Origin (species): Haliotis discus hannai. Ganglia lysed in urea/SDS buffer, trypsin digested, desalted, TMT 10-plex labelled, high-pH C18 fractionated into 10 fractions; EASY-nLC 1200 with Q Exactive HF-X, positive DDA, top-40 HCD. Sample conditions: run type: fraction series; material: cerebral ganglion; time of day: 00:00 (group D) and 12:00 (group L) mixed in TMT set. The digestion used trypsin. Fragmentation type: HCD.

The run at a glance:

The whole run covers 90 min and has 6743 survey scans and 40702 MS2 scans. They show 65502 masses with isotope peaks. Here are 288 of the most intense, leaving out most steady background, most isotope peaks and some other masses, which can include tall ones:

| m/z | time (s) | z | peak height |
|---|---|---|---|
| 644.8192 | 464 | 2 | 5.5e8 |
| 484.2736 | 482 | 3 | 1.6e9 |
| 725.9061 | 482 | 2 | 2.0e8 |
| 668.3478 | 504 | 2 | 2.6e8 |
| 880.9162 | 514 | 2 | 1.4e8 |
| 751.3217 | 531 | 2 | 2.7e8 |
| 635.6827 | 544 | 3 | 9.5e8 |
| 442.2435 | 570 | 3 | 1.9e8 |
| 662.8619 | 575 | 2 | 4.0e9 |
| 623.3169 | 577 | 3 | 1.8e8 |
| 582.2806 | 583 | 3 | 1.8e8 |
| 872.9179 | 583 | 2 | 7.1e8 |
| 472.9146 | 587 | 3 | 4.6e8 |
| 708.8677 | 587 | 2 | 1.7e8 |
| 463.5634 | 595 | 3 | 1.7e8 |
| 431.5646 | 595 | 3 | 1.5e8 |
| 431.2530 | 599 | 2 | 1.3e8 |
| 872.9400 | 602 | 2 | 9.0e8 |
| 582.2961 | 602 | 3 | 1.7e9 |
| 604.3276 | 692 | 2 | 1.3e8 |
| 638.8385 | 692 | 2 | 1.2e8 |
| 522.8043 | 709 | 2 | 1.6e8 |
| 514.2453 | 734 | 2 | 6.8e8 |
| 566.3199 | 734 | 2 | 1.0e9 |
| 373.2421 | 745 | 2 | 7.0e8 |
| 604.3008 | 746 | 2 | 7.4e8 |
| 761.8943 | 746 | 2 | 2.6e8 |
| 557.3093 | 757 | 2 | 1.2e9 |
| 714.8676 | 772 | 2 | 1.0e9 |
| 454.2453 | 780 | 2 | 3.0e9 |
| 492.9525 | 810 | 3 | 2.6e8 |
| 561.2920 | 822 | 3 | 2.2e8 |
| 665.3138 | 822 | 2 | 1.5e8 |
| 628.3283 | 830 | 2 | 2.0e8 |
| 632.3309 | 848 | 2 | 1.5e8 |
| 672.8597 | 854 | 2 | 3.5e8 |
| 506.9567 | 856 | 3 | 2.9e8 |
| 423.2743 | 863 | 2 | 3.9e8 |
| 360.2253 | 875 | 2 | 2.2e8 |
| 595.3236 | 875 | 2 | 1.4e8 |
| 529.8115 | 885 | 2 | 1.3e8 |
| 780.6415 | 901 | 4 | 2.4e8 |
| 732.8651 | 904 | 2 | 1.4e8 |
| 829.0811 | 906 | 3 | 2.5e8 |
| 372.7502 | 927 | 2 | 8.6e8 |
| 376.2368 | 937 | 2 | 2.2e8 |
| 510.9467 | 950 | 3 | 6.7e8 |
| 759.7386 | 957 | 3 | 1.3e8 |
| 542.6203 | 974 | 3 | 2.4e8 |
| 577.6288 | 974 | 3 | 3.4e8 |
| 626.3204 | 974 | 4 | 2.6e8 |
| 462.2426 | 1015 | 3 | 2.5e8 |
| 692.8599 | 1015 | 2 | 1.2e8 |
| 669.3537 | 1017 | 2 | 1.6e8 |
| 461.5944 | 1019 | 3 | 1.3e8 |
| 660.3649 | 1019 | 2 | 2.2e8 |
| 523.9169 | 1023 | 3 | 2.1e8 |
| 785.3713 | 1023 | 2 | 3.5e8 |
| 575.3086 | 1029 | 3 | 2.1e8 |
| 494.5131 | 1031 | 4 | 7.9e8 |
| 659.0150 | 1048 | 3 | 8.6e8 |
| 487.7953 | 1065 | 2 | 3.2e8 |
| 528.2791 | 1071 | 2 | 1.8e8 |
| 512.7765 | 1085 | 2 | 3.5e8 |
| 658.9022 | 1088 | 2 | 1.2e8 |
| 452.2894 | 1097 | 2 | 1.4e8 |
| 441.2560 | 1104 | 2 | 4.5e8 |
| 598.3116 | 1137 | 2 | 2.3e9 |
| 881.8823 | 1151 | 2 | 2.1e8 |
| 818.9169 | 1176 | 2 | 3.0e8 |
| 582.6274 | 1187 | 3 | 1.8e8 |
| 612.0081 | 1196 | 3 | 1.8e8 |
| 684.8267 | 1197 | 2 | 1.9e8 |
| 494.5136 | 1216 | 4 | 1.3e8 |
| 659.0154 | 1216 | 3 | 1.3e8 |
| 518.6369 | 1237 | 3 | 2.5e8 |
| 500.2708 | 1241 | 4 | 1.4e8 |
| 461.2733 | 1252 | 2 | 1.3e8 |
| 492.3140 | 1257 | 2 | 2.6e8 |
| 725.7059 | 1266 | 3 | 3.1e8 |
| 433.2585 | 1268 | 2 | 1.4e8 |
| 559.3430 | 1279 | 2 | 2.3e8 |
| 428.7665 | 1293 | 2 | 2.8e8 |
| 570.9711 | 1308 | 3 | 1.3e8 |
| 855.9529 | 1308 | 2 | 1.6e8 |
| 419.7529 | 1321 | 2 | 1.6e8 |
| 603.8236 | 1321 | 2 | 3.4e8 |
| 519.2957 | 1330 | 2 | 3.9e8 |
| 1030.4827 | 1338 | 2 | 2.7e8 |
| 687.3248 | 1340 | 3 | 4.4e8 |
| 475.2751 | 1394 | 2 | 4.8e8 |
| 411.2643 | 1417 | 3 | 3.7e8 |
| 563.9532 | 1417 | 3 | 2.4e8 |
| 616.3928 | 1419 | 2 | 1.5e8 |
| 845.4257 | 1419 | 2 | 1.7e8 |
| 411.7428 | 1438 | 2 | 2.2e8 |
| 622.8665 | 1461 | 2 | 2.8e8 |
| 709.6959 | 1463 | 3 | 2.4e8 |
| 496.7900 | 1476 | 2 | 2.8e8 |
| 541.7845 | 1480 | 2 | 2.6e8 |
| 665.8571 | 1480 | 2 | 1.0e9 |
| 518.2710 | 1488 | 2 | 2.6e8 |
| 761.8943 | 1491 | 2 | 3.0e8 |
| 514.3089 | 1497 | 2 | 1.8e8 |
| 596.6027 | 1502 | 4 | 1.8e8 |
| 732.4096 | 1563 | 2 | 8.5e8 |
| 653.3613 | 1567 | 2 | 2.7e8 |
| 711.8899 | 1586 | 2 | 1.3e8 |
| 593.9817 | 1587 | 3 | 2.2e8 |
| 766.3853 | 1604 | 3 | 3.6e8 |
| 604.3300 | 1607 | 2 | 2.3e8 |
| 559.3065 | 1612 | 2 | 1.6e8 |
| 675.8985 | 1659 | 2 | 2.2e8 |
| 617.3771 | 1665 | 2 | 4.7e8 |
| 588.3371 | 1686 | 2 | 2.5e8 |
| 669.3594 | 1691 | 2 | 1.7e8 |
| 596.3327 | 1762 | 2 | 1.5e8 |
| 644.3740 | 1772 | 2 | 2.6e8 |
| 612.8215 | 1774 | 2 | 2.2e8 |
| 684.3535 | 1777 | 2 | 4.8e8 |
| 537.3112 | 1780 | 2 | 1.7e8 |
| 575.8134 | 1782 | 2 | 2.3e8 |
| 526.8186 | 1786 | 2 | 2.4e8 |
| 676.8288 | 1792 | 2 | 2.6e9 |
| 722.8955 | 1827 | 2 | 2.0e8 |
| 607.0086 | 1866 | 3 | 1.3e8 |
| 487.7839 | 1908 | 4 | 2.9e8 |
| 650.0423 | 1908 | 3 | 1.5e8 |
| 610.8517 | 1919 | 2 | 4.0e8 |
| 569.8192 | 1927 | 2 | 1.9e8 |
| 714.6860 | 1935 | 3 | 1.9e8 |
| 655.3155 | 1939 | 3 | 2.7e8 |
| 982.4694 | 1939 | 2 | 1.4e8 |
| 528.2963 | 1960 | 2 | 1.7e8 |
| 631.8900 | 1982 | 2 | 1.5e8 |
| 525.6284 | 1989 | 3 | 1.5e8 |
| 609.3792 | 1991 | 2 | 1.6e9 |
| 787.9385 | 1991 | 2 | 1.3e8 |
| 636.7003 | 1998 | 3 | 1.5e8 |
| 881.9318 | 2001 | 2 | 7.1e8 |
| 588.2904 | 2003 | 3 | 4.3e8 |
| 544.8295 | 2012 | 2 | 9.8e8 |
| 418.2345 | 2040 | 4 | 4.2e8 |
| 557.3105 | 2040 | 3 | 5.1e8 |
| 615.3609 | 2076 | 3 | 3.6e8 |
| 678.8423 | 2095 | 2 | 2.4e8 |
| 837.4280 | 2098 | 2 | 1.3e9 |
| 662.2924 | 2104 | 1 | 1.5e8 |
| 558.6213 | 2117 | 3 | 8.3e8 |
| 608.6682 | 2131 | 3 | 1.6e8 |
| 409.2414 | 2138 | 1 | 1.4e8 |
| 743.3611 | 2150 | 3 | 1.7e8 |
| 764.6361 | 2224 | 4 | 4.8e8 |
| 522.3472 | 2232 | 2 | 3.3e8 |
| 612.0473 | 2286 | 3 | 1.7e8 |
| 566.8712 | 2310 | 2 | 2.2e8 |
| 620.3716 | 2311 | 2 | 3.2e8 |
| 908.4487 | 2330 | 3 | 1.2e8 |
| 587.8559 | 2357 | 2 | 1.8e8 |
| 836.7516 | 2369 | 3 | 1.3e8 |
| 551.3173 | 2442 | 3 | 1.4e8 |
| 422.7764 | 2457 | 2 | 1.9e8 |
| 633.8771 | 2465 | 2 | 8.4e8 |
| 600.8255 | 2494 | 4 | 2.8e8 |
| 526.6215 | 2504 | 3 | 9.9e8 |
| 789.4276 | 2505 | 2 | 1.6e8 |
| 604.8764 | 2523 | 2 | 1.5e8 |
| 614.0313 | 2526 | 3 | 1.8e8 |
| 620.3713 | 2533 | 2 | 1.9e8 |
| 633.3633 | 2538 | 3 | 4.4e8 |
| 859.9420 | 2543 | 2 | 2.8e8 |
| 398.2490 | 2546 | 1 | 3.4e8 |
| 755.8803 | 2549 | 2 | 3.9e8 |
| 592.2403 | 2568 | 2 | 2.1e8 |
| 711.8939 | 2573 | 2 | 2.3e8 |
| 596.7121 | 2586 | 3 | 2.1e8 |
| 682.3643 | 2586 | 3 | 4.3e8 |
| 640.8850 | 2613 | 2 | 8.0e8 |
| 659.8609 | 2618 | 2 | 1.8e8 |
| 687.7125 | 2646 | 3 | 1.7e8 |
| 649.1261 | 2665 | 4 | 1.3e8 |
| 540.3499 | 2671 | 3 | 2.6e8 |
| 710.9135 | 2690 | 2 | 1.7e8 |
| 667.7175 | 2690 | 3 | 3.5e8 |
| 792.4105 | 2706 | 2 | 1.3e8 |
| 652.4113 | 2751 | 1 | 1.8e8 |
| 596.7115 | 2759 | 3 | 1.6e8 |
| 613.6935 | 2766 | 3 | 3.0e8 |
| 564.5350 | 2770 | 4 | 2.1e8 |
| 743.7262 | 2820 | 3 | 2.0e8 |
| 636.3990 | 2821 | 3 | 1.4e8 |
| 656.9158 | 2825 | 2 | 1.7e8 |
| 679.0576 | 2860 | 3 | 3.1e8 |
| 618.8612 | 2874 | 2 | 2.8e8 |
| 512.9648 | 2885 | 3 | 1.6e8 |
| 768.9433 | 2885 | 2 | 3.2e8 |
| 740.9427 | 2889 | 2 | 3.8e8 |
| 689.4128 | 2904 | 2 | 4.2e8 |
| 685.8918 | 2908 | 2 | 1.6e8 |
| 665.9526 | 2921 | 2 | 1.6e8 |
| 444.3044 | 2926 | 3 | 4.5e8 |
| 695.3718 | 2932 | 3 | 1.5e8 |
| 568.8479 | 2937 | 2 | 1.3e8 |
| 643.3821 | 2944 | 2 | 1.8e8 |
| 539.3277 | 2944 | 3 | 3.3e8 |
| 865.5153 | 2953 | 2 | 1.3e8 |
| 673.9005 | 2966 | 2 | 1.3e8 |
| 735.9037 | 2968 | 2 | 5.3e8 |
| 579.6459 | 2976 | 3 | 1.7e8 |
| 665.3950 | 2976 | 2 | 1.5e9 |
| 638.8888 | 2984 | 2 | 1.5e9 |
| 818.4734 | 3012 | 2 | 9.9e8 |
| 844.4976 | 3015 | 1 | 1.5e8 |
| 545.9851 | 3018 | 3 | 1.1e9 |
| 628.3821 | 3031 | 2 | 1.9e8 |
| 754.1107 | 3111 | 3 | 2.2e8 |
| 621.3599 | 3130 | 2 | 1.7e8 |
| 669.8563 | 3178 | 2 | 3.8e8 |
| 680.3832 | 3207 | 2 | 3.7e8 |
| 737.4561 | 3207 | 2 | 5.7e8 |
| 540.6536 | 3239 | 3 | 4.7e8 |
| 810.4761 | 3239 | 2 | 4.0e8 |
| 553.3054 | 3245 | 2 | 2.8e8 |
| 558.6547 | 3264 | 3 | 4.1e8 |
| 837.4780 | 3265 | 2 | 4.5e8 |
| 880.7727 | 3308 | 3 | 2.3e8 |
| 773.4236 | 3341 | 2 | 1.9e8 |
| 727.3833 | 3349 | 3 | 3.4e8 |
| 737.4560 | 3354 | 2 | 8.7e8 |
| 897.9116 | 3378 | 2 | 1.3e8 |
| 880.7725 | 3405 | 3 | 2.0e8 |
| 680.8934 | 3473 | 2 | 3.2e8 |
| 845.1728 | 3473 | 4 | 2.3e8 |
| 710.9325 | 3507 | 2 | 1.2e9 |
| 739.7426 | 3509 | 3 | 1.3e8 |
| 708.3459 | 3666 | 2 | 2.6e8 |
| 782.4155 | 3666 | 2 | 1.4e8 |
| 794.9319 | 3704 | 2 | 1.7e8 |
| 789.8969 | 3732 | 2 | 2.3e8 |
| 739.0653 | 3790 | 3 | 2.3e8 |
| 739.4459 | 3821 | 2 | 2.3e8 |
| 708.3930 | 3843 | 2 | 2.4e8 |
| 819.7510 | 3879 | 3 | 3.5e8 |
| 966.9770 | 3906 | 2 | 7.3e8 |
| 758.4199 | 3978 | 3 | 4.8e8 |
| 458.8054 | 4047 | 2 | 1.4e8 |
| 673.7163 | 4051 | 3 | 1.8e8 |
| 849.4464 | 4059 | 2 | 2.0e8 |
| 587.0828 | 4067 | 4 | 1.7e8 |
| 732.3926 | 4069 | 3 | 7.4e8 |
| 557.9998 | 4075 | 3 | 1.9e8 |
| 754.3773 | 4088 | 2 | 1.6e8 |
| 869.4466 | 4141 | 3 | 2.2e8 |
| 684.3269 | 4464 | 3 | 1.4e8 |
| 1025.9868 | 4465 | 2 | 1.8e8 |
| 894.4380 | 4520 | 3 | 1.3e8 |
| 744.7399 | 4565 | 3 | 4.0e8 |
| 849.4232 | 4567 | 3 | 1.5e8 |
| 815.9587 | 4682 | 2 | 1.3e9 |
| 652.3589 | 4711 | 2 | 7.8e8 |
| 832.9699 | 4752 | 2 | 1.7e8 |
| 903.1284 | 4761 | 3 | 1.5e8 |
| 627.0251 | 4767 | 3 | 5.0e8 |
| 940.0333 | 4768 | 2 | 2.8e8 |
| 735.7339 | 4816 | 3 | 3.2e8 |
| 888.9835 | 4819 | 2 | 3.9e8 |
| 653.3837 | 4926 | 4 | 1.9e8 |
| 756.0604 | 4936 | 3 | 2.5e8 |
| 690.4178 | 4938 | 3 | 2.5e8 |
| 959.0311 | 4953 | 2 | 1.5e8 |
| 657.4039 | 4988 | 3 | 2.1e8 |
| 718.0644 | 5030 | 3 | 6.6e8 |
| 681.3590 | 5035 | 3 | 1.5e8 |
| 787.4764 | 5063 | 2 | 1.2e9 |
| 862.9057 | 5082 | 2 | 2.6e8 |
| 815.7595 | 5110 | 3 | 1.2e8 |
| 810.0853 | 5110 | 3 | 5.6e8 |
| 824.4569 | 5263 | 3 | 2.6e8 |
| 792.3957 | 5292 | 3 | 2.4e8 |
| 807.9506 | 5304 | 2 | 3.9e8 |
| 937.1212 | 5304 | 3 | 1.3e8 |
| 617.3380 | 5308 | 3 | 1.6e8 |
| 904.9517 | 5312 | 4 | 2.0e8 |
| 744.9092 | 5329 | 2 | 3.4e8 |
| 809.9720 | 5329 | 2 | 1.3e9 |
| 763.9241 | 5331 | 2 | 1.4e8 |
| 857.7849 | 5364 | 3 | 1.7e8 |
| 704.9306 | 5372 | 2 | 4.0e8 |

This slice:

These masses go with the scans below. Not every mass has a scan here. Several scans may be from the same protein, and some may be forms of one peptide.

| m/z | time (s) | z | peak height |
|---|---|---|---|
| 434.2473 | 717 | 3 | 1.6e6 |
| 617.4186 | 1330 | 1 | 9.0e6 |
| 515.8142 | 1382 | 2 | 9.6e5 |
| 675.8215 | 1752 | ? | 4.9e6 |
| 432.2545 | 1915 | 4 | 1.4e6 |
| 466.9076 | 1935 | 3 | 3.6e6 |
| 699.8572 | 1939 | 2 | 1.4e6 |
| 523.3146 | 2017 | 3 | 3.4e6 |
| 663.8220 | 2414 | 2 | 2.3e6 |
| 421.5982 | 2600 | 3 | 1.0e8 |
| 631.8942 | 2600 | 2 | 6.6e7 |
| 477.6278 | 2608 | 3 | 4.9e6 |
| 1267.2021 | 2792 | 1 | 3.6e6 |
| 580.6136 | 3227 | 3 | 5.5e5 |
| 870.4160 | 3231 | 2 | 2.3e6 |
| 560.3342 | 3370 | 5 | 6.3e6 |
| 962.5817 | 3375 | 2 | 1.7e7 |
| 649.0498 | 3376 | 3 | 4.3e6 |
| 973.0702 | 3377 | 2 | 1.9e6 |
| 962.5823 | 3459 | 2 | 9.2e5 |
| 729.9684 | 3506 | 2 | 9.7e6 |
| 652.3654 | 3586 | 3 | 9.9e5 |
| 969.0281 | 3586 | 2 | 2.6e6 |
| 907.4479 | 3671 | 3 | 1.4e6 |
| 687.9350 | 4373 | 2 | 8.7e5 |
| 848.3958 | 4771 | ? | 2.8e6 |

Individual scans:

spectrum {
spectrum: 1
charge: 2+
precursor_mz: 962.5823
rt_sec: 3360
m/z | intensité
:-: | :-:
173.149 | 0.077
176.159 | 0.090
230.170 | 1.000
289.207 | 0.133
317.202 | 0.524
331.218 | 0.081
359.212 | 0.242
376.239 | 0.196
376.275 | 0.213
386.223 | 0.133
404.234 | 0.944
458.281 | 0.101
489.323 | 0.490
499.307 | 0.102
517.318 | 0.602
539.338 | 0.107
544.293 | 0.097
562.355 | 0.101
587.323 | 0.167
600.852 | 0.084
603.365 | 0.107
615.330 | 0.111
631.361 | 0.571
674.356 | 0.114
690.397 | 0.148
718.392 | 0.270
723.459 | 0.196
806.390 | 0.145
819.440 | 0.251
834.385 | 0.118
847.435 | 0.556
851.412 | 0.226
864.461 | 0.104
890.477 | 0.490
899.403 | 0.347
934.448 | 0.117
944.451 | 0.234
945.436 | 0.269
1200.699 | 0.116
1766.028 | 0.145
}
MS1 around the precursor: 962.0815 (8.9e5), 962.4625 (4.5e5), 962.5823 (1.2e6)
Potential peptides:
#1 [TMT6plex]-EANAIK[TMT6plex]DALYK[TMT6plex] isolated at M+1: fairly high, 90%
Peak assignments: 230.170 is tag ion, 331.218 is a1, 359.212 is b1, 376.275 is y1, 539.338 is y2, 544.293 is b3, 600.852 is b7^2, 615.330 is b4, 723.459 is y4, 1200.699 is b7

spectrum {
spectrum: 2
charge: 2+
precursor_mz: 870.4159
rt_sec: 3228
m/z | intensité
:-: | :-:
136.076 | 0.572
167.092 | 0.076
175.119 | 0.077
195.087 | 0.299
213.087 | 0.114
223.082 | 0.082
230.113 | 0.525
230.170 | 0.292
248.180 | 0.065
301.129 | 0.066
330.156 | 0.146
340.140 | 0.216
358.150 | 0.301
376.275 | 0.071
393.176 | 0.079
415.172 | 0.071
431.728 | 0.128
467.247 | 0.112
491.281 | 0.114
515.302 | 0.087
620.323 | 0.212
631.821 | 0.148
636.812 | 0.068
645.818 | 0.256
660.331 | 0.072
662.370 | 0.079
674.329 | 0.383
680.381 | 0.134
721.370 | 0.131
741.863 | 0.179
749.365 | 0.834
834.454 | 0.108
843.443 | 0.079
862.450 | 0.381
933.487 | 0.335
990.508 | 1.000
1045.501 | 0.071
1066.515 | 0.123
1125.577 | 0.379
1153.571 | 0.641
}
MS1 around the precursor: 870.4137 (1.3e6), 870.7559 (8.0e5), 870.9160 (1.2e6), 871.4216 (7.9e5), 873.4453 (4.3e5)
Potential peptides:
#1 [TMT6plex]-GGFEEIAGYHGYPN: high, 99%
Peak assignments: 136.076 is imm Y, 167.092 is int(HG-28), 195.087 is int(HG), 213.087 is y2-17, 230.113 is y2, 230.170 is tag ion, 301.129 is int(YH), 358.150 is int(GYH), 393.176 is y3, 415.172 is int(GYHG), 491.281 is b3, 620.323 is b4, 636.812 is b10-18^2, 645.818 is b10^2, 674.329 is b11^2, 721.370 is a5, 749.365 is b5, 834.454 is a6, 862.450 is b6, 933.487 is b7, 990.508 is b8, 1125.577 is a9, 1153.571 is b9

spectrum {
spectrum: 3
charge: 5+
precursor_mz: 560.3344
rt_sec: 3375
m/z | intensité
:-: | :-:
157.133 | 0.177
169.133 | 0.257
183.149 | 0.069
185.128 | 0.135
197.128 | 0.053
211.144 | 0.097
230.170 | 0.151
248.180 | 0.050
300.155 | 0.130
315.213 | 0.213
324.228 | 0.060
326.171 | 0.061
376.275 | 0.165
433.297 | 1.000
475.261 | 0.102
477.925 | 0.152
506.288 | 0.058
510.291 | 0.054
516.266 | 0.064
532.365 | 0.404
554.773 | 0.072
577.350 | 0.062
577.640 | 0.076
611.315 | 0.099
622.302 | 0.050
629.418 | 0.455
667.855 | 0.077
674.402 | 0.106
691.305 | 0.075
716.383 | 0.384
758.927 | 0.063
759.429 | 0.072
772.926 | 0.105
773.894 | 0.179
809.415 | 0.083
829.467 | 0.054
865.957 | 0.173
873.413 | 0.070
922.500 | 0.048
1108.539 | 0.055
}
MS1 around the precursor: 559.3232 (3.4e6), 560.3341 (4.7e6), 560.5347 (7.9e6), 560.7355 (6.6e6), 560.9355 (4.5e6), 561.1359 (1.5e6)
Potential peptides:
#1 LADPLIVHRPAHASHDILVIPVGK[TMT6plex]: fairly high, 90%
Peak assignments: 157.133 is a2, 169.133 is int(PV-28), 183.149 is int(PL-28), 185.128 is b2, 197.128 is int(PV), 211.144 is int(PL), 230.170 is tag ion, 300.155 is b3, 315.213 is y4^2, 324.228 is int(PLI), 326.171 is int(DPL), 376.275 is y1, 433.297 is y2, 510.291 is b5, 532.365 is y3, 577.640 is b16^3, 629.418 is y4, 865.957 is b16^2, 922.500 is b17^2

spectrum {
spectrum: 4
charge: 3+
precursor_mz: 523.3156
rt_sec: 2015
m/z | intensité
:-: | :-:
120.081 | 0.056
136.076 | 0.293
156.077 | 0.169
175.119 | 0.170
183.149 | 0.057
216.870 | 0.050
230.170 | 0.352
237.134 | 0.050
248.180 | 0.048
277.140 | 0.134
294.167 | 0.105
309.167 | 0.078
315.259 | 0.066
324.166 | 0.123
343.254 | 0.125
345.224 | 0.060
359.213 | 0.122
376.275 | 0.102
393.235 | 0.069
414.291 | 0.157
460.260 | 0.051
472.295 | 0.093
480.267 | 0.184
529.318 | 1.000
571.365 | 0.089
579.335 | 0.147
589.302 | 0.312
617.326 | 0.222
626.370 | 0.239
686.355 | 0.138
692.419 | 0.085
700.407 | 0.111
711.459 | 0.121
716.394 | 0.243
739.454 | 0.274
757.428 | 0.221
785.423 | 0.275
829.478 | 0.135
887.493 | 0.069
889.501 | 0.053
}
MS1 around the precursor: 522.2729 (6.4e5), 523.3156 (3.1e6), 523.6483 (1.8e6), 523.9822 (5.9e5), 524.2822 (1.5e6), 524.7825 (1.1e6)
Potential peptides:
#1 [TMT6plex]-LADPLIVHRPAH: high, 99%
Peak assignments: 156.077 is y1, 230.170 is tag ion, 237.134 is int(VH), 294.167 is int(HR), 309.167 is y5^2, 315.259 is a1, 324.166 is y3, 343.254 is b1, 393.235 is int(VHR), 414.291 is b2, 480.267 is y4, 529.318 is b3, 617.326 is y5, 626.370 is b4, 711.459 is a5, 716.394 is y6, 739.454 is b5, 829.478 is y7

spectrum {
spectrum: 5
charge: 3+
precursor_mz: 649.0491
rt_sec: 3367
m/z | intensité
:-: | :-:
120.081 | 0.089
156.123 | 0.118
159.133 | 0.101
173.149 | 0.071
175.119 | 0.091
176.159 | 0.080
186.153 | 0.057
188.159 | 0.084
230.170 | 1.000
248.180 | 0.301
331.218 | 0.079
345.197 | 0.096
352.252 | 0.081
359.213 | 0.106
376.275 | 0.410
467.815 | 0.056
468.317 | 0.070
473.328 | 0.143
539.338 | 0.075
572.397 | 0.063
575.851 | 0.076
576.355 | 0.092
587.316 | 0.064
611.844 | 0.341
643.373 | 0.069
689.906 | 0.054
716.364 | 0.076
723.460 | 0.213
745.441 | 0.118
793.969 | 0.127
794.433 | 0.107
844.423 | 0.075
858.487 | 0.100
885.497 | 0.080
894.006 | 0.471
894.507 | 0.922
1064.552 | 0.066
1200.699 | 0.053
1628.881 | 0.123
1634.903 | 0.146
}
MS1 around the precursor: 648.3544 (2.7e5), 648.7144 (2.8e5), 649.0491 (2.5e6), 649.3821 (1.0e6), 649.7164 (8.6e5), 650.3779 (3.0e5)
Potential peptides:
#1 [TMT6plex]-EANAIK[TMT6plex]DALYK[TMT6plex], carrying a sodium ion in place of a proton (+21.982 Da) at an undetermined site: low, 40%
Peak assignments: 230.170 is tag ion, 331.218 is a1, 359.213 is b1, 376.275 is y1, 539.338 is y2, 611.844 is b7^2, 643.373 is parent-17^3, 723.460 is y4, 793.969 is y10^2, 1200.699 is y6-17

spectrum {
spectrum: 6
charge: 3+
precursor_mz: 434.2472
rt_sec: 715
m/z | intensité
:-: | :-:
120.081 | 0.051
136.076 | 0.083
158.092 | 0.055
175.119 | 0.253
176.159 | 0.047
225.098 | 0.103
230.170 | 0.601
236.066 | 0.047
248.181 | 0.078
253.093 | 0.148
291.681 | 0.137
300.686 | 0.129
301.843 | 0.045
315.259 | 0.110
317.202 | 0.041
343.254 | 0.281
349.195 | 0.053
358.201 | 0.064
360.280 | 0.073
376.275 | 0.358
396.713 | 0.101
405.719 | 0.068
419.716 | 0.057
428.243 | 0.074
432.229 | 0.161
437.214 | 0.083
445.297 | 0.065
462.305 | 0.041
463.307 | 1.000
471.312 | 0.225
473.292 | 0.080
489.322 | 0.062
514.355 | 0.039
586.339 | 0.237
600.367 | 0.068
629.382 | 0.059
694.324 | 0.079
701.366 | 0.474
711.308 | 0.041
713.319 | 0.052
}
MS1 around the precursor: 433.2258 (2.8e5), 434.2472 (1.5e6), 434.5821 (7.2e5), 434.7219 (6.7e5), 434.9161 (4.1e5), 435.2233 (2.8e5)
Potential peptides:
#1 [TMT6plex]-LQN[Deamidated]DHSK[TMT6plex]: high, 99%
Peak assignments: 225.098 is int(HS), 230.170 is tag ion, 253.093 is int(DH), 291.681 is y3-18^2, 300.686 is y3^2, 315.259 is a1, 343.254 is b1, 349.195 is y4-18^2, 358.201 is y4^2, 376.275 is y1, 419.716 is b5^2, 428.243 is parent-18^3, 445.297 is y2-18, 463.307 is y2, 471.312 is b2, 586.339 is b3, 600.367 is y3, 701.366 is b4

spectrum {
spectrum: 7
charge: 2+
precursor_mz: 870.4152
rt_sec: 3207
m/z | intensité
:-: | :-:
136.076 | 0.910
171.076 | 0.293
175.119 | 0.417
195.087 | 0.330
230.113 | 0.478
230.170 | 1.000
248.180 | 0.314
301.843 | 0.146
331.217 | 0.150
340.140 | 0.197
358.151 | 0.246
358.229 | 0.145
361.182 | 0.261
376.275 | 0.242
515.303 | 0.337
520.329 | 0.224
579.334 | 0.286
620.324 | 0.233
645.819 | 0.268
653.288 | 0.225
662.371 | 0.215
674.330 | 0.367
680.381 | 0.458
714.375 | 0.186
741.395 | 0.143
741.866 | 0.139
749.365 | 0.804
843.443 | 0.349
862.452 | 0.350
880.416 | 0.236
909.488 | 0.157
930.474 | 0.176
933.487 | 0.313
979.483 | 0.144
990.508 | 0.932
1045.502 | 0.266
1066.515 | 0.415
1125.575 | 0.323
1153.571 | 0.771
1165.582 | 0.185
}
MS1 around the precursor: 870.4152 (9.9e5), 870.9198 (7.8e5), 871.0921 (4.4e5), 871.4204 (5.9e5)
Same precursor as scan 2 and at about the same time. Recurring here: scan 2's b5, b6, b7, b8, b9, b10^2, b11^2 and y2.
Potential peptides:
#1 [TMT6plex]-GGFEEIAGYHGYPN: high, 99%
Peak assignments: 136.076 is imm Y, 230.113 is y2, 230.170 is tag ion, 358.151 is int(GYH), 620.324 is b4, 645.819 is b10^2, 674.330 is b11^2, 749.365 is b5, 862.452 is b6, 933.487 is b7, 990.508 is b8, 1125.575 is a9, 1153.571 is b9

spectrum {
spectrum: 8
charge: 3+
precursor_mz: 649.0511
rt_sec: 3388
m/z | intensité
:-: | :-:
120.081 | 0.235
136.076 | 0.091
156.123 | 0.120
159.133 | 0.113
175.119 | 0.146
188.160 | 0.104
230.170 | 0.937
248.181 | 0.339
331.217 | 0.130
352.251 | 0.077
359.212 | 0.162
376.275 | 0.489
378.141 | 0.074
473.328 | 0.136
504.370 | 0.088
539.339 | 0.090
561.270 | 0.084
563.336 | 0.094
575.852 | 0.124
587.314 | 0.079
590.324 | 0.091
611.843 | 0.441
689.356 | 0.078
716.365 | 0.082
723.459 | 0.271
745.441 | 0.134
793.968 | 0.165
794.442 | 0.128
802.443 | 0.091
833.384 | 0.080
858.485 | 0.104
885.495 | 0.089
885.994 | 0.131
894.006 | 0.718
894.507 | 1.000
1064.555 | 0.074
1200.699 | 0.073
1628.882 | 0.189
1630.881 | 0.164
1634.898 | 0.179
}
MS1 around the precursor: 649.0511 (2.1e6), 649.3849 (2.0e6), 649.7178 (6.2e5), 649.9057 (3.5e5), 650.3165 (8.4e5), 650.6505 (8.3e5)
Potential peptides:
#1 [TMT6plex]-EANAIK[TMT6plex]DALYK[TMT6plex] + a sodium ion in place of a proton (+21.982 Da) (site open): low, 40%
Peak assignments: 136.076 is imm Y, 230.170 is tag ion, 331.217 is a1, 359.212 is b1, 376.275 is y1, 539.339 is y2, 611.843 is b7^2, 723.459 is y4, 793.968 is y10^2, 1200.699 is y6-17

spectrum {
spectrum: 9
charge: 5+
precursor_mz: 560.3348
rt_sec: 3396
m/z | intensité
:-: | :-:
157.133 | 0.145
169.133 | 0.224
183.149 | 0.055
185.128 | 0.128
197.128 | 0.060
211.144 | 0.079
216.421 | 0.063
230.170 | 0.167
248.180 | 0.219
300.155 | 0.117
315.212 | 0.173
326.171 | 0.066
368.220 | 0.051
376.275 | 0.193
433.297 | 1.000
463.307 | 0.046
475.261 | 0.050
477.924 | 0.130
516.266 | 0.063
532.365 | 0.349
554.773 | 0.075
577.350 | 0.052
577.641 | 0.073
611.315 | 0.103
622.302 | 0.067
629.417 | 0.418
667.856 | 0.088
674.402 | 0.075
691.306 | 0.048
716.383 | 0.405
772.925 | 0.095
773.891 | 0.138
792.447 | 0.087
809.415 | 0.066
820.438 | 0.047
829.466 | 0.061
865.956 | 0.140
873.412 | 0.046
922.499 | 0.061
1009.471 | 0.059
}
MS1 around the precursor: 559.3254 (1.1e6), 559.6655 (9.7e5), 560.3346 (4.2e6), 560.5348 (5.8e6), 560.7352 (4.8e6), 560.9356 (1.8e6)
The same precursor as scan 3 and at about the same time. Shared peaks include that scan's b16^2, b16^3, b17^2, y1, y2, y3, y4 and y4^2.
Potential peptides:
#1 LADPLIVHRPAHASHDILVIPVGK[TMT6plex]: fairly high, 90%
Peak assignments: 157.133 is a2, 169.133 is int(PV-28), 183.149 is int(PL-28), 185.128 is b2, 197.128 is int(PV), 211.144 is int(PL), 230.170 is tag ion, 300.155 is b3, 315.212 is y4^2, 326.171 is int(DPL), 376.275 is y1, 433.297 is y2, 532.365 is y3, 577.641 is b16^3, 629.417 is y4, 865.956 is b16^2, 922.499 is b17^2

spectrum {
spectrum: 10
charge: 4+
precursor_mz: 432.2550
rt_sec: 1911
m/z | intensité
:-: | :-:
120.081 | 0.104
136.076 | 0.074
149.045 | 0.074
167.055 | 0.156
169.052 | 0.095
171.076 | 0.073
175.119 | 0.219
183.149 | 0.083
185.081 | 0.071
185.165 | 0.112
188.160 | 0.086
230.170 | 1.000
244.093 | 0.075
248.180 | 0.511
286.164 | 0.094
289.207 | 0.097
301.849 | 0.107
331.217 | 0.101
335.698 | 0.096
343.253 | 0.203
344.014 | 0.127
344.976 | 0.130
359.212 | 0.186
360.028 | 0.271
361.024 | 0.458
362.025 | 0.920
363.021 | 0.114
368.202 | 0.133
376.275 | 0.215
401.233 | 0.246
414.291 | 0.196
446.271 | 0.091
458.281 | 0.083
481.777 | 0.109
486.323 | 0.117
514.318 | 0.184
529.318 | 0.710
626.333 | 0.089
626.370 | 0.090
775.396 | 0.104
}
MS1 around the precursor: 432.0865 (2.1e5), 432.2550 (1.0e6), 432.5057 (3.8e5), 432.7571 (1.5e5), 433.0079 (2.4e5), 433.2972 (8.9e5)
Compared with scan 4, the neutral mass is about 158.07 Da heavier. Recurring here: scan 4's b1, b2, b3 and b4. Moved by the same mass: that scan's y5 to 775.396 (y7 here).
Potential peptides:
#1 [TMT6plex]-LADPLIVHRPAHAS: medium, 75%
Peak assignments: 230.170 is tag ion, 343.253 is b1, 414.291 is b2, 529.318 is b3, 626.370 is b4, 775.396 is y7

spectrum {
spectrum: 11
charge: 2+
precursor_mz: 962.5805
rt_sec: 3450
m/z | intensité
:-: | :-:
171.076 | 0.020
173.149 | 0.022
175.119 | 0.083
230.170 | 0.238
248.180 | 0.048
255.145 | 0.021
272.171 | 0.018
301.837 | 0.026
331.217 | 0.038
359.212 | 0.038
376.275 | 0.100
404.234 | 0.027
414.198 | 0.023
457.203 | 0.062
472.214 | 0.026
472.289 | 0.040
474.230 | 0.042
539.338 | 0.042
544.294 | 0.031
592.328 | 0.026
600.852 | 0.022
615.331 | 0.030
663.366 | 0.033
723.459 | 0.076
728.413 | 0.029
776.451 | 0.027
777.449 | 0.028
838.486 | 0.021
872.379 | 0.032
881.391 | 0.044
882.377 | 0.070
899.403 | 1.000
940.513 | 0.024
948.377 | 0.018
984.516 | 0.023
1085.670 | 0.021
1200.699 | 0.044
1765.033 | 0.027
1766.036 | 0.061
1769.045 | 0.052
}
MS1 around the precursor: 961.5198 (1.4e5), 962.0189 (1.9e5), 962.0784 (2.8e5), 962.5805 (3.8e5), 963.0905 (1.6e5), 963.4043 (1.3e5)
Potential peptides:
#1 [TMT6plex]-EANAIK[TMT6plex]DALYK[TMT6plex] isolated at M+1: high, 99%
Peak assignments: 230.170 is tag ion, 331.217 is a1, 359.212 is b1, 376.275 is y1, 539.338 is y2, 544.294 is b3, 600.852 is b7^2, 615.331 is b4, 723.459 is y4, 728.413 is b5, 838.486 is y5, 1085.670 is b6, 1200.699 is b7

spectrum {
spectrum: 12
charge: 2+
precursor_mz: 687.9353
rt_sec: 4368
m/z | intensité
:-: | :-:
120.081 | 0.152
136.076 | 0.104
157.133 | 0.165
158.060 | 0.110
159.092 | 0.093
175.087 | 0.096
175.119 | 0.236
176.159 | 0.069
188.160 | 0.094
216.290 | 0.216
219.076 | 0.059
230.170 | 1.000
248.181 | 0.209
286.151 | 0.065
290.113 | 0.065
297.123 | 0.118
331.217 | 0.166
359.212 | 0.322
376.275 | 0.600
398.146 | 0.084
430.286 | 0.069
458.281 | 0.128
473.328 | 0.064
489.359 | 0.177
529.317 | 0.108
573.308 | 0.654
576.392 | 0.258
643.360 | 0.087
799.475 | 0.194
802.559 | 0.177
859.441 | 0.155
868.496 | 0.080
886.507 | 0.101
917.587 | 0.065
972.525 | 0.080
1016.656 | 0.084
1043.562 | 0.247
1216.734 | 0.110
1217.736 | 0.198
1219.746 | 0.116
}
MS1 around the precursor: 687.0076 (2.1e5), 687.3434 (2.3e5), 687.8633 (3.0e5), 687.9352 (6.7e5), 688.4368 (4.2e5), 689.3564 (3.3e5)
Potential peptides:
#1 [TMT6plex]-EVDLLSLK[TMT6plex]: high, 99%
Peak assignments: 230.170 is tag ion, 331.217 is a1, 359.212 is b1, 376.275 is y1, 430.286 is a2, 458.281 is b2, 489.359 is y2, 573.308 is b3, 576.392 is y3, 799.475 is b5, 802.559 is y5, 868.496 is b6-18, 886.507 is b6, 917.587 is y6, 1016.656 is y7

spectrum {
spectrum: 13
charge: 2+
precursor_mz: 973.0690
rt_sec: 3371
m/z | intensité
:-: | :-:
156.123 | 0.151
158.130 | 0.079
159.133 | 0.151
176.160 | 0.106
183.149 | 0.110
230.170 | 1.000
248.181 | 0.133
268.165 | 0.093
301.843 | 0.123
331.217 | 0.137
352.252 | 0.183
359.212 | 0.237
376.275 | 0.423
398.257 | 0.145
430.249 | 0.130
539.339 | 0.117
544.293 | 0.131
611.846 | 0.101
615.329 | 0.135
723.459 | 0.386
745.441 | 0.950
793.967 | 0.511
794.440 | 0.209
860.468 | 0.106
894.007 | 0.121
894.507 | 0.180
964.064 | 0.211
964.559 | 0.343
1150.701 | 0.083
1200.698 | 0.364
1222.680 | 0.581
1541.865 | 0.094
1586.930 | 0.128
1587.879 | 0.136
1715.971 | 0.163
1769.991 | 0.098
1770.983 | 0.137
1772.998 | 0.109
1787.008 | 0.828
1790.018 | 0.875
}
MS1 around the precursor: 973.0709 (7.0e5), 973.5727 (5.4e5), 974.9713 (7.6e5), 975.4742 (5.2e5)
Potential peptides:
#1 [TMT6plex]-EANAIK[TMT6plex]DALYK[TMT6plex] + a sodium ion in place of a proton (+21.982 Da) (site open): fairly high, 90%
Peak assignments: 230.170 is tag ion, 331.217 is a1, 359.212 is b1, 376.275 is y1, 430.249 is b2, 539.339 is y2, 544.293 is b3, 611.846 is b7^2, 615.329 is b4, 723.459 is y4, 793.967 is y10^2, 860.468 is y5, 964.064 is parent-18^2, 964.559 is parent-17^2, 1200.698 is y6-17, 1222.680 is b7, 1586.930 is y10

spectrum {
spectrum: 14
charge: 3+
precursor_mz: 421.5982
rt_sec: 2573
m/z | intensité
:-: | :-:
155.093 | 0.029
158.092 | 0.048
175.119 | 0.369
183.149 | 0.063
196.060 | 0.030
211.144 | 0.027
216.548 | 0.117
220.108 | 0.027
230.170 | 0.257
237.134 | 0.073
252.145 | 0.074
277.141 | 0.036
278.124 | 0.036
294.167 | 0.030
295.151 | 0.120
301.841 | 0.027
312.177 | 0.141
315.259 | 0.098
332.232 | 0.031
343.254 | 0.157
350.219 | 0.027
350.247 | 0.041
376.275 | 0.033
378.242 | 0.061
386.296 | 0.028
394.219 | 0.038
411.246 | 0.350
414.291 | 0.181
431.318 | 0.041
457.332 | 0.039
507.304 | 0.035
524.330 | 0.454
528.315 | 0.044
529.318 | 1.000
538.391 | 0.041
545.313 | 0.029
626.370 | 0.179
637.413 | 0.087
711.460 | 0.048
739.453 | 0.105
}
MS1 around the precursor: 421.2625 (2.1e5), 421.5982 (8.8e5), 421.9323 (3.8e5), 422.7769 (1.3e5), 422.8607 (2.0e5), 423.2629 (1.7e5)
Compared with scan 4, this peptide measures about 305.15 Da lighter. Shared peaks include scan 4's b1, b2, b3, b4 and b5. Shifted by that mass: that scan's y4 to 175.119 (y1 here), y5 to 312.177 (y2 here), y6 to 411.246 (y3 here), y7 to 524.330 (y4 here).
Potential peptides:
#1 [TMT6plex]-LADPLIVHR: high, 99%
Peak assignments: 158.092 is y1-17, 175.119 is y1, 183.149 is int(PL-28), 211.144 is int(PL), 230.170 is tag ion, 237.134 is int(VH), 294.167 is y2-18, 295.151 is y2-17, 312.177 is y2, 315.259 is a1, 343.254 is b1, 350.219 is int(IVH), 386.296 is a2, 394.219 is y3-17, 411.246 is y3, 414.291 is b2, 507.304 is y4-17, 524.330 is y4, 529.318 is b3, 626.370 is b4, 637.413 is y5, 711.460 is a5, 739.453 is b5

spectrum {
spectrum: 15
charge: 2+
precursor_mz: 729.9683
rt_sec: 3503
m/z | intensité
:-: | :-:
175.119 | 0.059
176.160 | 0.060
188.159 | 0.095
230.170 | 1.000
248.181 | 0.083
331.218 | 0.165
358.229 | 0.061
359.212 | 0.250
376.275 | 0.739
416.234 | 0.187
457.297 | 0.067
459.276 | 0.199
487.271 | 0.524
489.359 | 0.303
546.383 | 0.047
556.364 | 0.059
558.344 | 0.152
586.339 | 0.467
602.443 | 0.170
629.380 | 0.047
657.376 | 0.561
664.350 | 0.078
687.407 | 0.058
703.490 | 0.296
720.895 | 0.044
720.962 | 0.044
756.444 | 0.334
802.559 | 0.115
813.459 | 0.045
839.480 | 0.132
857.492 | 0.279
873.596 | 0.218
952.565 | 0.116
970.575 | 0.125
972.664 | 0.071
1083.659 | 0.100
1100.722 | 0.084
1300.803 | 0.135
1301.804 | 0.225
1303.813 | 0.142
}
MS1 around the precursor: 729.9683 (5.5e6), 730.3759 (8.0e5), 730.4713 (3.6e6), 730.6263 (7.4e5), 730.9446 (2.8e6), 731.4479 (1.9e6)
Potential peptides:
#1 [TMT6plex]-EGAVAVTLIK[TMT6plex]: high, 99%
Peak assignments: 230.170 is tag ion, 331.218 is a1, 359.212 is b1, 376.275 is y1, 416.234 is b2, 459.276 is a3, 487.271 is b3, 489.359 is y2, 558.344 is a4, 586.339 is b4, 602.443 is y3, 629.380 is a5, 657.376 is b5, 703.490 is y4, 720.962 is parent-18^2, 756.444 is b6, 802.559 is y5, 839.480 is b7-18, 857.492 is b7, 873.596 is y6, 952.565 is b8-18, 970.575 is b8, 972.664 is y7, 1083.659 is b9, 1100.722 is y9

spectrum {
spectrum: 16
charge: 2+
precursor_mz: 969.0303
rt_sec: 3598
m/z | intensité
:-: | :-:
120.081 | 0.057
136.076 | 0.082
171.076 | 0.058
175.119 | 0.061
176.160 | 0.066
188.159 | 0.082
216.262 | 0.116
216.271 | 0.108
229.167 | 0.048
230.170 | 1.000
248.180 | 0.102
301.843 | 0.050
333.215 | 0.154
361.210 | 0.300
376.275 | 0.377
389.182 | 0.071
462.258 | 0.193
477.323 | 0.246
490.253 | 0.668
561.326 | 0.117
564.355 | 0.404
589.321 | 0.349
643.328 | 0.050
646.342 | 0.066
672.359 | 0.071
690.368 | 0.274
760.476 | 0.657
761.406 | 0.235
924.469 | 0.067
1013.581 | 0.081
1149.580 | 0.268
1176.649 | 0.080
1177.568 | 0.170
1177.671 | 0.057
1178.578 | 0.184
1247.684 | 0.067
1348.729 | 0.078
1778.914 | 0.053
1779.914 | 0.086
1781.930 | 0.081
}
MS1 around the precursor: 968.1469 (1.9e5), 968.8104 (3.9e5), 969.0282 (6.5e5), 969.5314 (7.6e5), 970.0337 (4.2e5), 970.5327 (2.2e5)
Potential peptides:
#1 [TMT6plex]-MEVTAYN[Ammonia-loss]GVPVSTK[TMT6plex]: medium, 70%
Peak assignments: 136.076 is imm Y, 230.170 is tag ion, 333.215 is a1, 361.210 is b1, 376.275 is y1, 462.258 is a2, 477.323 is y2, 490.253 is b2, 561.326 is a3, 564.355 is y3, 589.321 is b3, 672.359 is b4-18, 690.368 is b4, 760.476 is y5, 761.406 is b5, 924.469 is b6, 1013.581 is y8, 1149.580 is a9, 1176.649 is y9, 1177.568 is b9, 1178.578 is b9+i, 1247.684 is y10, 1348.729 is y11

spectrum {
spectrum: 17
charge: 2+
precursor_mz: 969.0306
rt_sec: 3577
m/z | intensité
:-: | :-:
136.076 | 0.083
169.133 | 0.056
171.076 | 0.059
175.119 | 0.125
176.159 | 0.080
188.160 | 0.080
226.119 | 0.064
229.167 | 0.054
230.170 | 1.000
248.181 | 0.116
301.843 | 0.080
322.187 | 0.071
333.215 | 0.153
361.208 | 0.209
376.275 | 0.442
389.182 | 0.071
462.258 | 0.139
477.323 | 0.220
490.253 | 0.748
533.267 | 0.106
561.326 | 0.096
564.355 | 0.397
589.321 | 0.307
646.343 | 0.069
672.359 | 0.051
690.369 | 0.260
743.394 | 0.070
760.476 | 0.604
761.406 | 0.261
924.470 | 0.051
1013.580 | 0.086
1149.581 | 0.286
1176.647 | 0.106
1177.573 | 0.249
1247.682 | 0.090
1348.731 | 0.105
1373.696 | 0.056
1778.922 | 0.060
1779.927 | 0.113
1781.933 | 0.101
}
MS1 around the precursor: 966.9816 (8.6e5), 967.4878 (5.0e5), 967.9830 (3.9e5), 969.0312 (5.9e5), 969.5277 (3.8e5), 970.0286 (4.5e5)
Potential peptides:
#1 [TMT6plex]-MEVTAYN[Ammonia-loss]GVPVSTK[TMT6plex]: medium, 70%
Peak assignments: 136.076 is imm Y, 230.170 is tag ion, 333.215 is a1, 361.208 is b1, 376.275 is y1, 462.258 is a2, 477.323 is y2, 490.253 is b2, 561.326 is a3, 564.355 is y3, 589.321 is b3, 672.359 is b4-18, 690.369 is b4, 743.394 is b5-18, 760.476 is y5, 761.406 is b5, 924.470 is b6, 1013.580 is y8, 1149.581 is a9, 1176.647 is y9, 1177.573 is b9, 1247.682 is y10, 1348.731 is y11, 1373.696 is b11

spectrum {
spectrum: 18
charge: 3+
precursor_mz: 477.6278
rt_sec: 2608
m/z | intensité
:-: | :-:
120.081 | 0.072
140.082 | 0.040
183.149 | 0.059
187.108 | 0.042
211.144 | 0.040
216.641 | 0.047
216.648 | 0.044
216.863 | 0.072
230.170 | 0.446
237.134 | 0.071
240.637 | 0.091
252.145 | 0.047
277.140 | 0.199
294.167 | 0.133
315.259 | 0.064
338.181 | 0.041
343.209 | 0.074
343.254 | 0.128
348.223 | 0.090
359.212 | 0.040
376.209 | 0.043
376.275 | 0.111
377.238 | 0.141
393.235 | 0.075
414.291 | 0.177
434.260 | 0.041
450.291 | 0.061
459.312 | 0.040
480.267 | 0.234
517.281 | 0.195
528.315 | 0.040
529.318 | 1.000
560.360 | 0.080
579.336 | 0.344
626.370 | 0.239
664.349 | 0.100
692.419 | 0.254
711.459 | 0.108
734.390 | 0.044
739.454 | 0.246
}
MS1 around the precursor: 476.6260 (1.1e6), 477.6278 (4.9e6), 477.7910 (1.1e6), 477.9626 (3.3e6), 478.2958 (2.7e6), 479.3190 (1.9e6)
Relative to scan 4, the neutral mass is about 137.06 Da lighter. Shared peaks include that scan's b1, b2, b3, b4 and b5. Moved by the same mass, divided by the ion's charge: that scan's y3 to 187.108 (y2 here), y4 to 343.209 (y3 here), y5 to 480.267 (y4 here), y5^2 to 240.637 (y4^2 here), y6 to 579.336 (y5 here).
Potential peptides:
#1 [TMT6plex]-LADPLIVHRPA: high, 99%
Peak assignments: 183.149 is int(PL-28), 187.108 is y2, 211.144 is int(PL), 230.170 is tag ion, 237.134 is int(VH), 240.637 is y4^2, 294.167 is int(HR), 315.259 is a1, 343.209 is y3, 343.254 is b1, 393.235 is int(VHR), 414.291 is b2, 480.267 is y4, 529.318 is b3, 579.336 is y5, 626.370 is b4, 692.419 is y6, 711.459 is a5, 739.454 is b5

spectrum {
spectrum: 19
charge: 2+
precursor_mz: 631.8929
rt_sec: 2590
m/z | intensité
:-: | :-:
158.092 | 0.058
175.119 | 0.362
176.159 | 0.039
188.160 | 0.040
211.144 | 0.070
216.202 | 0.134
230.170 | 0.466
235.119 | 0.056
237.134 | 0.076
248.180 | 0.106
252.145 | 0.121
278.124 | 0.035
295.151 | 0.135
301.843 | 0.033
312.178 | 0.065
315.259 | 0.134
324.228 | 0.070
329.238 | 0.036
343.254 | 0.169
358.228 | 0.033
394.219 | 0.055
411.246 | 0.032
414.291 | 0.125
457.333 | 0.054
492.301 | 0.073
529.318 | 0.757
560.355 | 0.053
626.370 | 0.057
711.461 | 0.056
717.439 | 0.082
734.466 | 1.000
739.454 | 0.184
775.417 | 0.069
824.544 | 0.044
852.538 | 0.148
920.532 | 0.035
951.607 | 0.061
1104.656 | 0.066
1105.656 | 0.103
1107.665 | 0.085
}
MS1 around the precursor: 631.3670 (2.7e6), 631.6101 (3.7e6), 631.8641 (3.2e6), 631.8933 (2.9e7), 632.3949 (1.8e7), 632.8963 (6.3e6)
The same neutral mass as scan 14, in a different charge state and at about the same time. Recurring here: scan 14's b1, b2, b3, b4, b5, y1, y2 and y3.
Potential peptides:
#1 [TMT6plex]-LADPLIVHR: high, 99%
Peak assignments: 158.092 is y1-17, 175.119 is y1, 211.144 is int(PL), 230.170 is tag ion, 237.134 is int(VH), 295.151 is y2-17, 312.178 is y2, 315.259 is a1, 324.228 is int(PLI), 343.254 is b1, 394.219 is y3-17, 411.246 is y3, 414.291 is b2, 529.318 is b3, 560.355 is int(PLIVH), 626.370 is b4, 711.461 is a5, 717.439 is y6-17, 734.466 is y6, 739.454 is b5, 824.544 is a6, 852.538 is b6, 920.532 is y8, 951.607 is b7

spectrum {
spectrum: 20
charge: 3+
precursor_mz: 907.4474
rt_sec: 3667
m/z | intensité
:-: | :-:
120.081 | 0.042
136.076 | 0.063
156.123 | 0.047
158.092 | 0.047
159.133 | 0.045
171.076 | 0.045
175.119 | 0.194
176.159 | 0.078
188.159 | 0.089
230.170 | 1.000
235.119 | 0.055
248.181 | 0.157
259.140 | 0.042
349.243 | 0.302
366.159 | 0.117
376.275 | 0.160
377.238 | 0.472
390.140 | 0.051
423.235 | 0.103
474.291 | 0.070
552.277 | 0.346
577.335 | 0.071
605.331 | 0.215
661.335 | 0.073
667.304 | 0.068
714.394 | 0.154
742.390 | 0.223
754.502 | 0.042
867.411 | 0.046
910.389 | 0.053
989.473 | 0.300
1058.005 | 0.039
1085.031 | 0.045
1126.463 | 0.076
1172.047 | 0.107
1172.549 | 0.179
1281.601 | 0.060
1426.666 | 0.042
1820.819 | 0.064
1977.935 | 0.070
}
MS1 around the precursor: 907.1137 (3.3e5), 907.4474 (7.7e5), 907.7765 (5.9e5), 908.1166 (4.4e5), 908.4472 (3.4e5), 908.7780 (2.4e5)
Potential peptides:
#1 [TMT6plex]-FPMHPFSYK[TMT6plex]SENEDEFTR isolated at M+1: high, 99%
Peak assignments: 120.081 is imm F, 136.076 is imm Y, 158.092 is y1-17, 175.119 is y1, 230.170 is tag ion, 235.119 is int(HP), 259.140 is y2-17, 349.243 is a1, 366.159 is int(PMH), 377.238 is b1, 423.235 is y3, 474.291 is b2, 552.277 is y4, 577.335 is a3, 605.331 is b3, 667.304 is y5, 714.394 is a4, 742.390 is b4, 867.411 is y12^2, 910.389 is y7, 989.473 is y14^2, 1058.005 is y15^2, 1126.463 is y9, 1172.047 is y17^2, 1172.549 is y17^2+i, 1977.935 is y14

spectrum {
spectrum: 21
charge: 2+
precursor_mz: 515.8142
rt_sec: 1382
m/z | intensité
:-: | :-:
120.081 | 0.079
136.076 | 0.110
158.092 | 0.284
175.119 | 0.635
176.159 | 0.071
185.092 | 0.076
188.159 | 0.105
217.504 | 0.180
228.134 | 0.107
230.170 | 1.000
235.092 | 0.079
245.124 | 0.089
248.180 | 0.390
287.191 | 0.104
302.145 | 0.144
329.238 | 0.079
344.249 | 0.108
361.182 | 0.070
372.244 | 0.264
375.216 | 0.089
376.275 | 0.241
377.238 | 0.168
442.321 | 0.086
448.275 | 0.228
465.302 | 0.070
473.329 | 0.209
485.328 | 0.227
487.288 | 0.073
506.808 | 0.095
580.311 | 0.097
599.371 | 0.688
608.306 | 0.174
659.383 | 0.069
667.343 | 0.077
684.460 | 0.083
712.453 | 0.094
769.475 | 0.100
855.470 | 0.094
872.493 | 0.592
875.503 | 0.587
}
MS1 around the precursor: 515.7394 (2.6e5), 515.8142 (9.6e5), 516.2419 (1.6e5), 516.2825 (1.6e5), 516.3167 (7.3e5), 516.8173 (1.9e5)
Potential peptides: no reliable match

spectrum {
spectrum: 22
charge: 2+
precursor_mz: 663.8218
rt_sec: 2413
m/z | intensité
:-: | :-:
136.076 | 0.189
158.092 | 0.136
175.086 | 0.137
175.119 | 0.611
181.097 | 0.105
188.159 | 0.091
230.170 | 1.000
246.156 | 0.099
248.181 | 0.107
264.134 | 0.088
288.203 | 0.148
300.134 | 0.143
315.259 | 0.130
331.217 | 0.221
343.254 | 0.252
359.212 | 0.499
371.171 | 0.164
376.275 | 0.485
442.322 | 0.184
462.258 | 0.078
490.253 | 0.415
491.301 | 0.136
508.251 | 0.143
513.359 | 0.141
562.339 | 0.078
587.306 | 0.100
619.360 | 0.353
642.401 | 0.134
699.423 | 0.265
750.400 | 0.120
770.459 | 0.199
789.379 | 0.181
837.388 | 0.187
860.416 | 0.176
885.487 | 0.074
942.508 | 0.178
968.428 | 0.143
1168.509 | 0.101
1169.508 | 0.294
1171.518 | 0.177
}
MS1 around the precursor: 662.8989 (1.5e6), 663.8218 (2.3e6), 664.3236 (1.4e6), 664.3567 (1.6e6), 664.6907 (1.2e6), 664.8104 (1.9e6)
Potential peptides:
#1 [TMT6plex]-EMPW[Oxidation]AYER: fairly high, 95%
Peak assignments: 136.076 is imm Y, 158.092 is y1-17, 175.119 is y1, 230.170 is tag ion, 331.217 is a1, 359.212 is b1, 371.171 is int(PW[Oxidation]A), 462.258 is a2, 490.253 is b2, 587.306 is b3, 789.379 is b4, 837.388 is y6, 860.416 is b5, 968.428 is y7

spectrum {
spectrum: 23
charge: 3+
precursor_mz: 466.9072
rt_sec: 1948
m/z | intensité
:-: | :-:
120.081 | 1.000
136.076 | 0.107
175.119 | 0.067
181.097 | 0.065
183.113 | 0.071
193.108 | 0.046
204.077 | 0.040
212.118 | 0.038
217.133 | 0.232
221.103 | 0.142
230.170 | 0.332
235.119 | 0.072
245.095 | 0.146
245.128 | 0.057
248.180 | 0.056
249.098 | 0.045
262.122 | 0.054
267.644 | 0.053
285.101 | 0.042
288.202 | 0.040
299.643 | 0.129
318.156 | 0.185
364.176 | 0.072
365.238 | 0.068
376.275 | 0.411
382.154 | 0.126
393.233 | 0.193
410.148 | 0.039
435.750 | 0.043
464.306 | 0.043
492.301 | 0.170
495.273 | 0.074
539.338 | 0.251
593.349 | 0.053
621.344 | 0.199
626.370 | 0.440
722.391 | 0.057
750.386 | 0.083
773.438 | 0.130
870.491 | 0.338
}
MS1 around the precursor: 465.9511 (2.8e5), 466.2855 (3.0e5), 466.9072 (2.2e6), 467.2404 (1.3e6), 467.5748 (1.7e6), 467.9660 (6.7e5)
Potential peptides:
#1 FPM[Oxidation]HPFSYK[TMT6plex]: fairly high, 90%
#2 FP[Oxidation]MHPFSYK[TMT6plex]: very low, 5%
Peak assignments, assuming the first: 120.081 is imm F, 136.076 is imm Y, 217.133 is a2, 230.170 is tag ion, 235.119 is int(HP), 245.095 is int(PM[Oxidation]), 245.128 is b2, 285.101 is int(M[Oxidation]H), 376.275 is y1, 382.154 is int(PM[Oxidation]H), 435.750 is y5^2, 495.273 is y6-18^2, 539.338 is y2, 626.370 is y3, 773.438 is y4, 870.491 is y5

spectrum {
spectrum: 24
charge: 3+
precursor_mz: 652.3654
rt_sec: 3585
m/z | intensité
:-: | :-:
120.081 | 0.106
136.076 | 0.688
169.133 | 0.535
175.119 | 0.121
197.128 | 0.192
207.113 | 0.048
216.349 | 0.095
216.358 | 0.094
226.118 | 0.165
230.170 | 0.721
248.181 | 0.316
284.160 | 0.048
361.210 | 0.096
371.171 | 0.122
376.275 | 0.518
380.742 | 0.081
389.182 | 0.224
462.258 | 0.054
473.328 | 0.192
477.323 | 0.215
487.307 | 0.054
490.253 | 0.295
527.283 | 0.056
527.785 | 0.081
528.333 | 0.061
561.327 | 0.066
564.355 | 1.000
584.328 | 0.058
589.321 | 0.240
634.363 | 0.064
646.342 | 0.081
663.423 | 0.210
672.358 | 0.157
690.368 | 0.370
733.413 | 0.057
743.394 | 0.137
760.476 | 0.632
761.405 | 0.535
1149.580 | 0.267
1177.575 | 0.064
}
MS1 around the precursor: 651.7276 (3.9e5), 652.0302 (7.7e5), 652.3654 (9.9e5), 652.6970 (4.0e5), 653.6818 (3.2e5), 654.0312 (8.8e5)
Potential peptides:
#1 [TMT6plex]-MEVTAYNGVPVSTK[TMT6plex] isolated at M+1: fairly high, 95%
Peak assignments: 136.076 is imm Y, 169.133 is int(VP-28), 197.128 is int(VP), 230.170 is tag ion, 284.160 is int(PVS), 361.210 is b1, 376.275 is y1, 380.742 is y5^2, 462.258 is a2, 477.323 is y2, 490.253 is b2, 561.327 is a3, 564.355 is y3, 589.321 is b3, 663.423 is y4, 672.358 is b4-18, 690.368 is b4, 733.413 is a5, 743.394 is b5-18, 760.476 is y5, 761.405 is b5, 1177.575 is b9-17

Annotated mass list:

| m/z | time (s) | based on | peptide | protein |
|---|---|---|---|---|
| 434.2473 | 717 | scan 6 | [TMT6plex]-LQN[Deamidated]DHSK[TMT6plex] | Hemocyanin type 1 (A0A7R6RYX0) |
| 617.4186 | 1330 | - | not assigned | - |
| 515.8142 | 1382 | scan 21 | not assigned | - |
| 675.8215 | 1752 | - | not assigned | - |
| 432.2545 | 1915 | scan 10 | [TMT6plex]-LADPLIVHRPAHAS (uncertain) | Hemocyanin type 1 (A0A7R6RYX0), if the peptide is right |
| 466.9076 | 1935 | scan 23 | FPM[Oxidation]HPFSYK[TMT6plex] (site uncertain) | Hemocyanin type 1 (A0A7R6RYX0) |
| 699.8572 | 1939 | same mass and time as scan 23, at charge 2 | FPM[Oxidation]HPFSYK[TMT6plex] (site uncertain) | Hemocyanin type 1 (A0A7R6RYX0) |
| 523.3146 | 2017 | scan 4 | [TMT6plex]-LADPLIVHRPAH | Hemocyanin type 1 (A0A7R6RYX0) |
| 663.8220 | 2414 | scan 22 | [TMT6plex]-EMPW[Oxidation]AYER | Hemocyanin type 1 (A0A7R6RYX0) |
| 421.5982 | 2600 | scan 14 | [TMT6plex]-LADPLIVHR | Hemocyanin type 1 (A0A7R6RYX0) |
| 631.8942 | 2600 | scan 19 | [TMT6plex]-LADPLIVHR | Hemocyanin type 1 (A0A7R6RYX0) |
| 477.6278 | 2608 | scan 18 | [TMT6plex]-LADPLIVHRPA | Hemocyanin type 1 (A0A7R6RYX0) |
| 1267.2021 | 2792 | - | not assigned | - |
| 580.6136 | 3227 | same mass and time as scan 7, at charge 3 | [TMT6plex]-GGFEEIAGYHGYPN | Hemocyanin type 1 (A0A7R6RYX0) |
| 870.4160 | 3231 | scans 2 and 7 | [TMT6plex]-GGFEEIAGYHGYPN | Hemocyanin type 1 (A0A7R6RYX0) |
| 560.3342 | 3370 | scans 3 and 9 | LADPLIVHRPAHASHDILVIPVGK[TMT6plex] | Hemocyanin type 1 (A0A7R6RYX0) |
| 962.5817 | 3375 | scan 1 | [TMT6plex]-EANAIK[TMT6plex]DALYK[TMT6plex] isolated at M+1 | Hemocyanin type 1 (A0A7R6RYX0) |
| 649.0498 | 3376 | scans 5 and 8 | [TMT6plex]-EANAIK[TMT6plex]DALYK[TMT6plex] + a sodium ion in place of a proton (+21.982 Da) (site open) (only a guess) | Hemocyanin type 1 (A0A7R6RYX0), if the peptide is right |
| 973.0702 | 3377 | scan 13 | [TMT6plex]-EANAIK[TMT6plex]DALYK[TMT6plex] with a sodium ion in place of a proton (+21.982 Da) (unlocalised) | Hemocyanin type 1 (A0A7R6RYX0) |
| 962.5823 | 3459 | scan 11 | [TMT6plex]-EANAIK[TMT6plex]DALYK[TMT6plex] isolated at M+1 | Hemocyanin type 1 (A0A7R6RYX0) |
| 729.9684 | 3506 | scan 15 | [TMT6plex]-EGAVAVTLIK[TMT6plex] | Gpdc2 |
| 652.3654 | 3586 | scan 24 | [TMT6plex]-MEVTAYNGVPVSTK[TMT6plex] isolated at M+1 | Hemocyanin type 1 (A0A7R6RYX0) |
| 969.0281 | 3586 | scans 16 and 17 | [TMT6plex]-MEVTAYN[Ammonia-loss]GVPVSTK[TMT6plex] (uncertain) | Hemocyanin type 1 (A0A7R6RYX0), if the peptide is right |
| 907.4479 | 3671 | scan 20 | [TMT6plex]-FPMHPFSYK[TMT6plex]SENEDEFTR isolated at M+1 | Hemocyanin type 1 (A0A7R6RYX0) |
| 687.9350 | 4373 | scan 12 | [TMT6plex]-EVDLLSLK[TMT6plex] | Hemocyanin type 1 (A0A7R6RYX0) |
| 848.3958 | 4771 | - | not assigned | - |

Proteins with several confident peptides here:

- Scans 1, 2, 3, 4, 6, 7, 9, 11, 12, 13, 14, 18, 19, 20, 22, 23 and 24: 12 peptides of Hemocyanin type 1 (A0A7R6RYX0, Haliotis discus). These scans cover residues 2934-2973, 3162-3179, 3265-3272 and 3296-3333 of its 3420 residues. Scans 5, 8, 10, 16 and 17 may belong here too.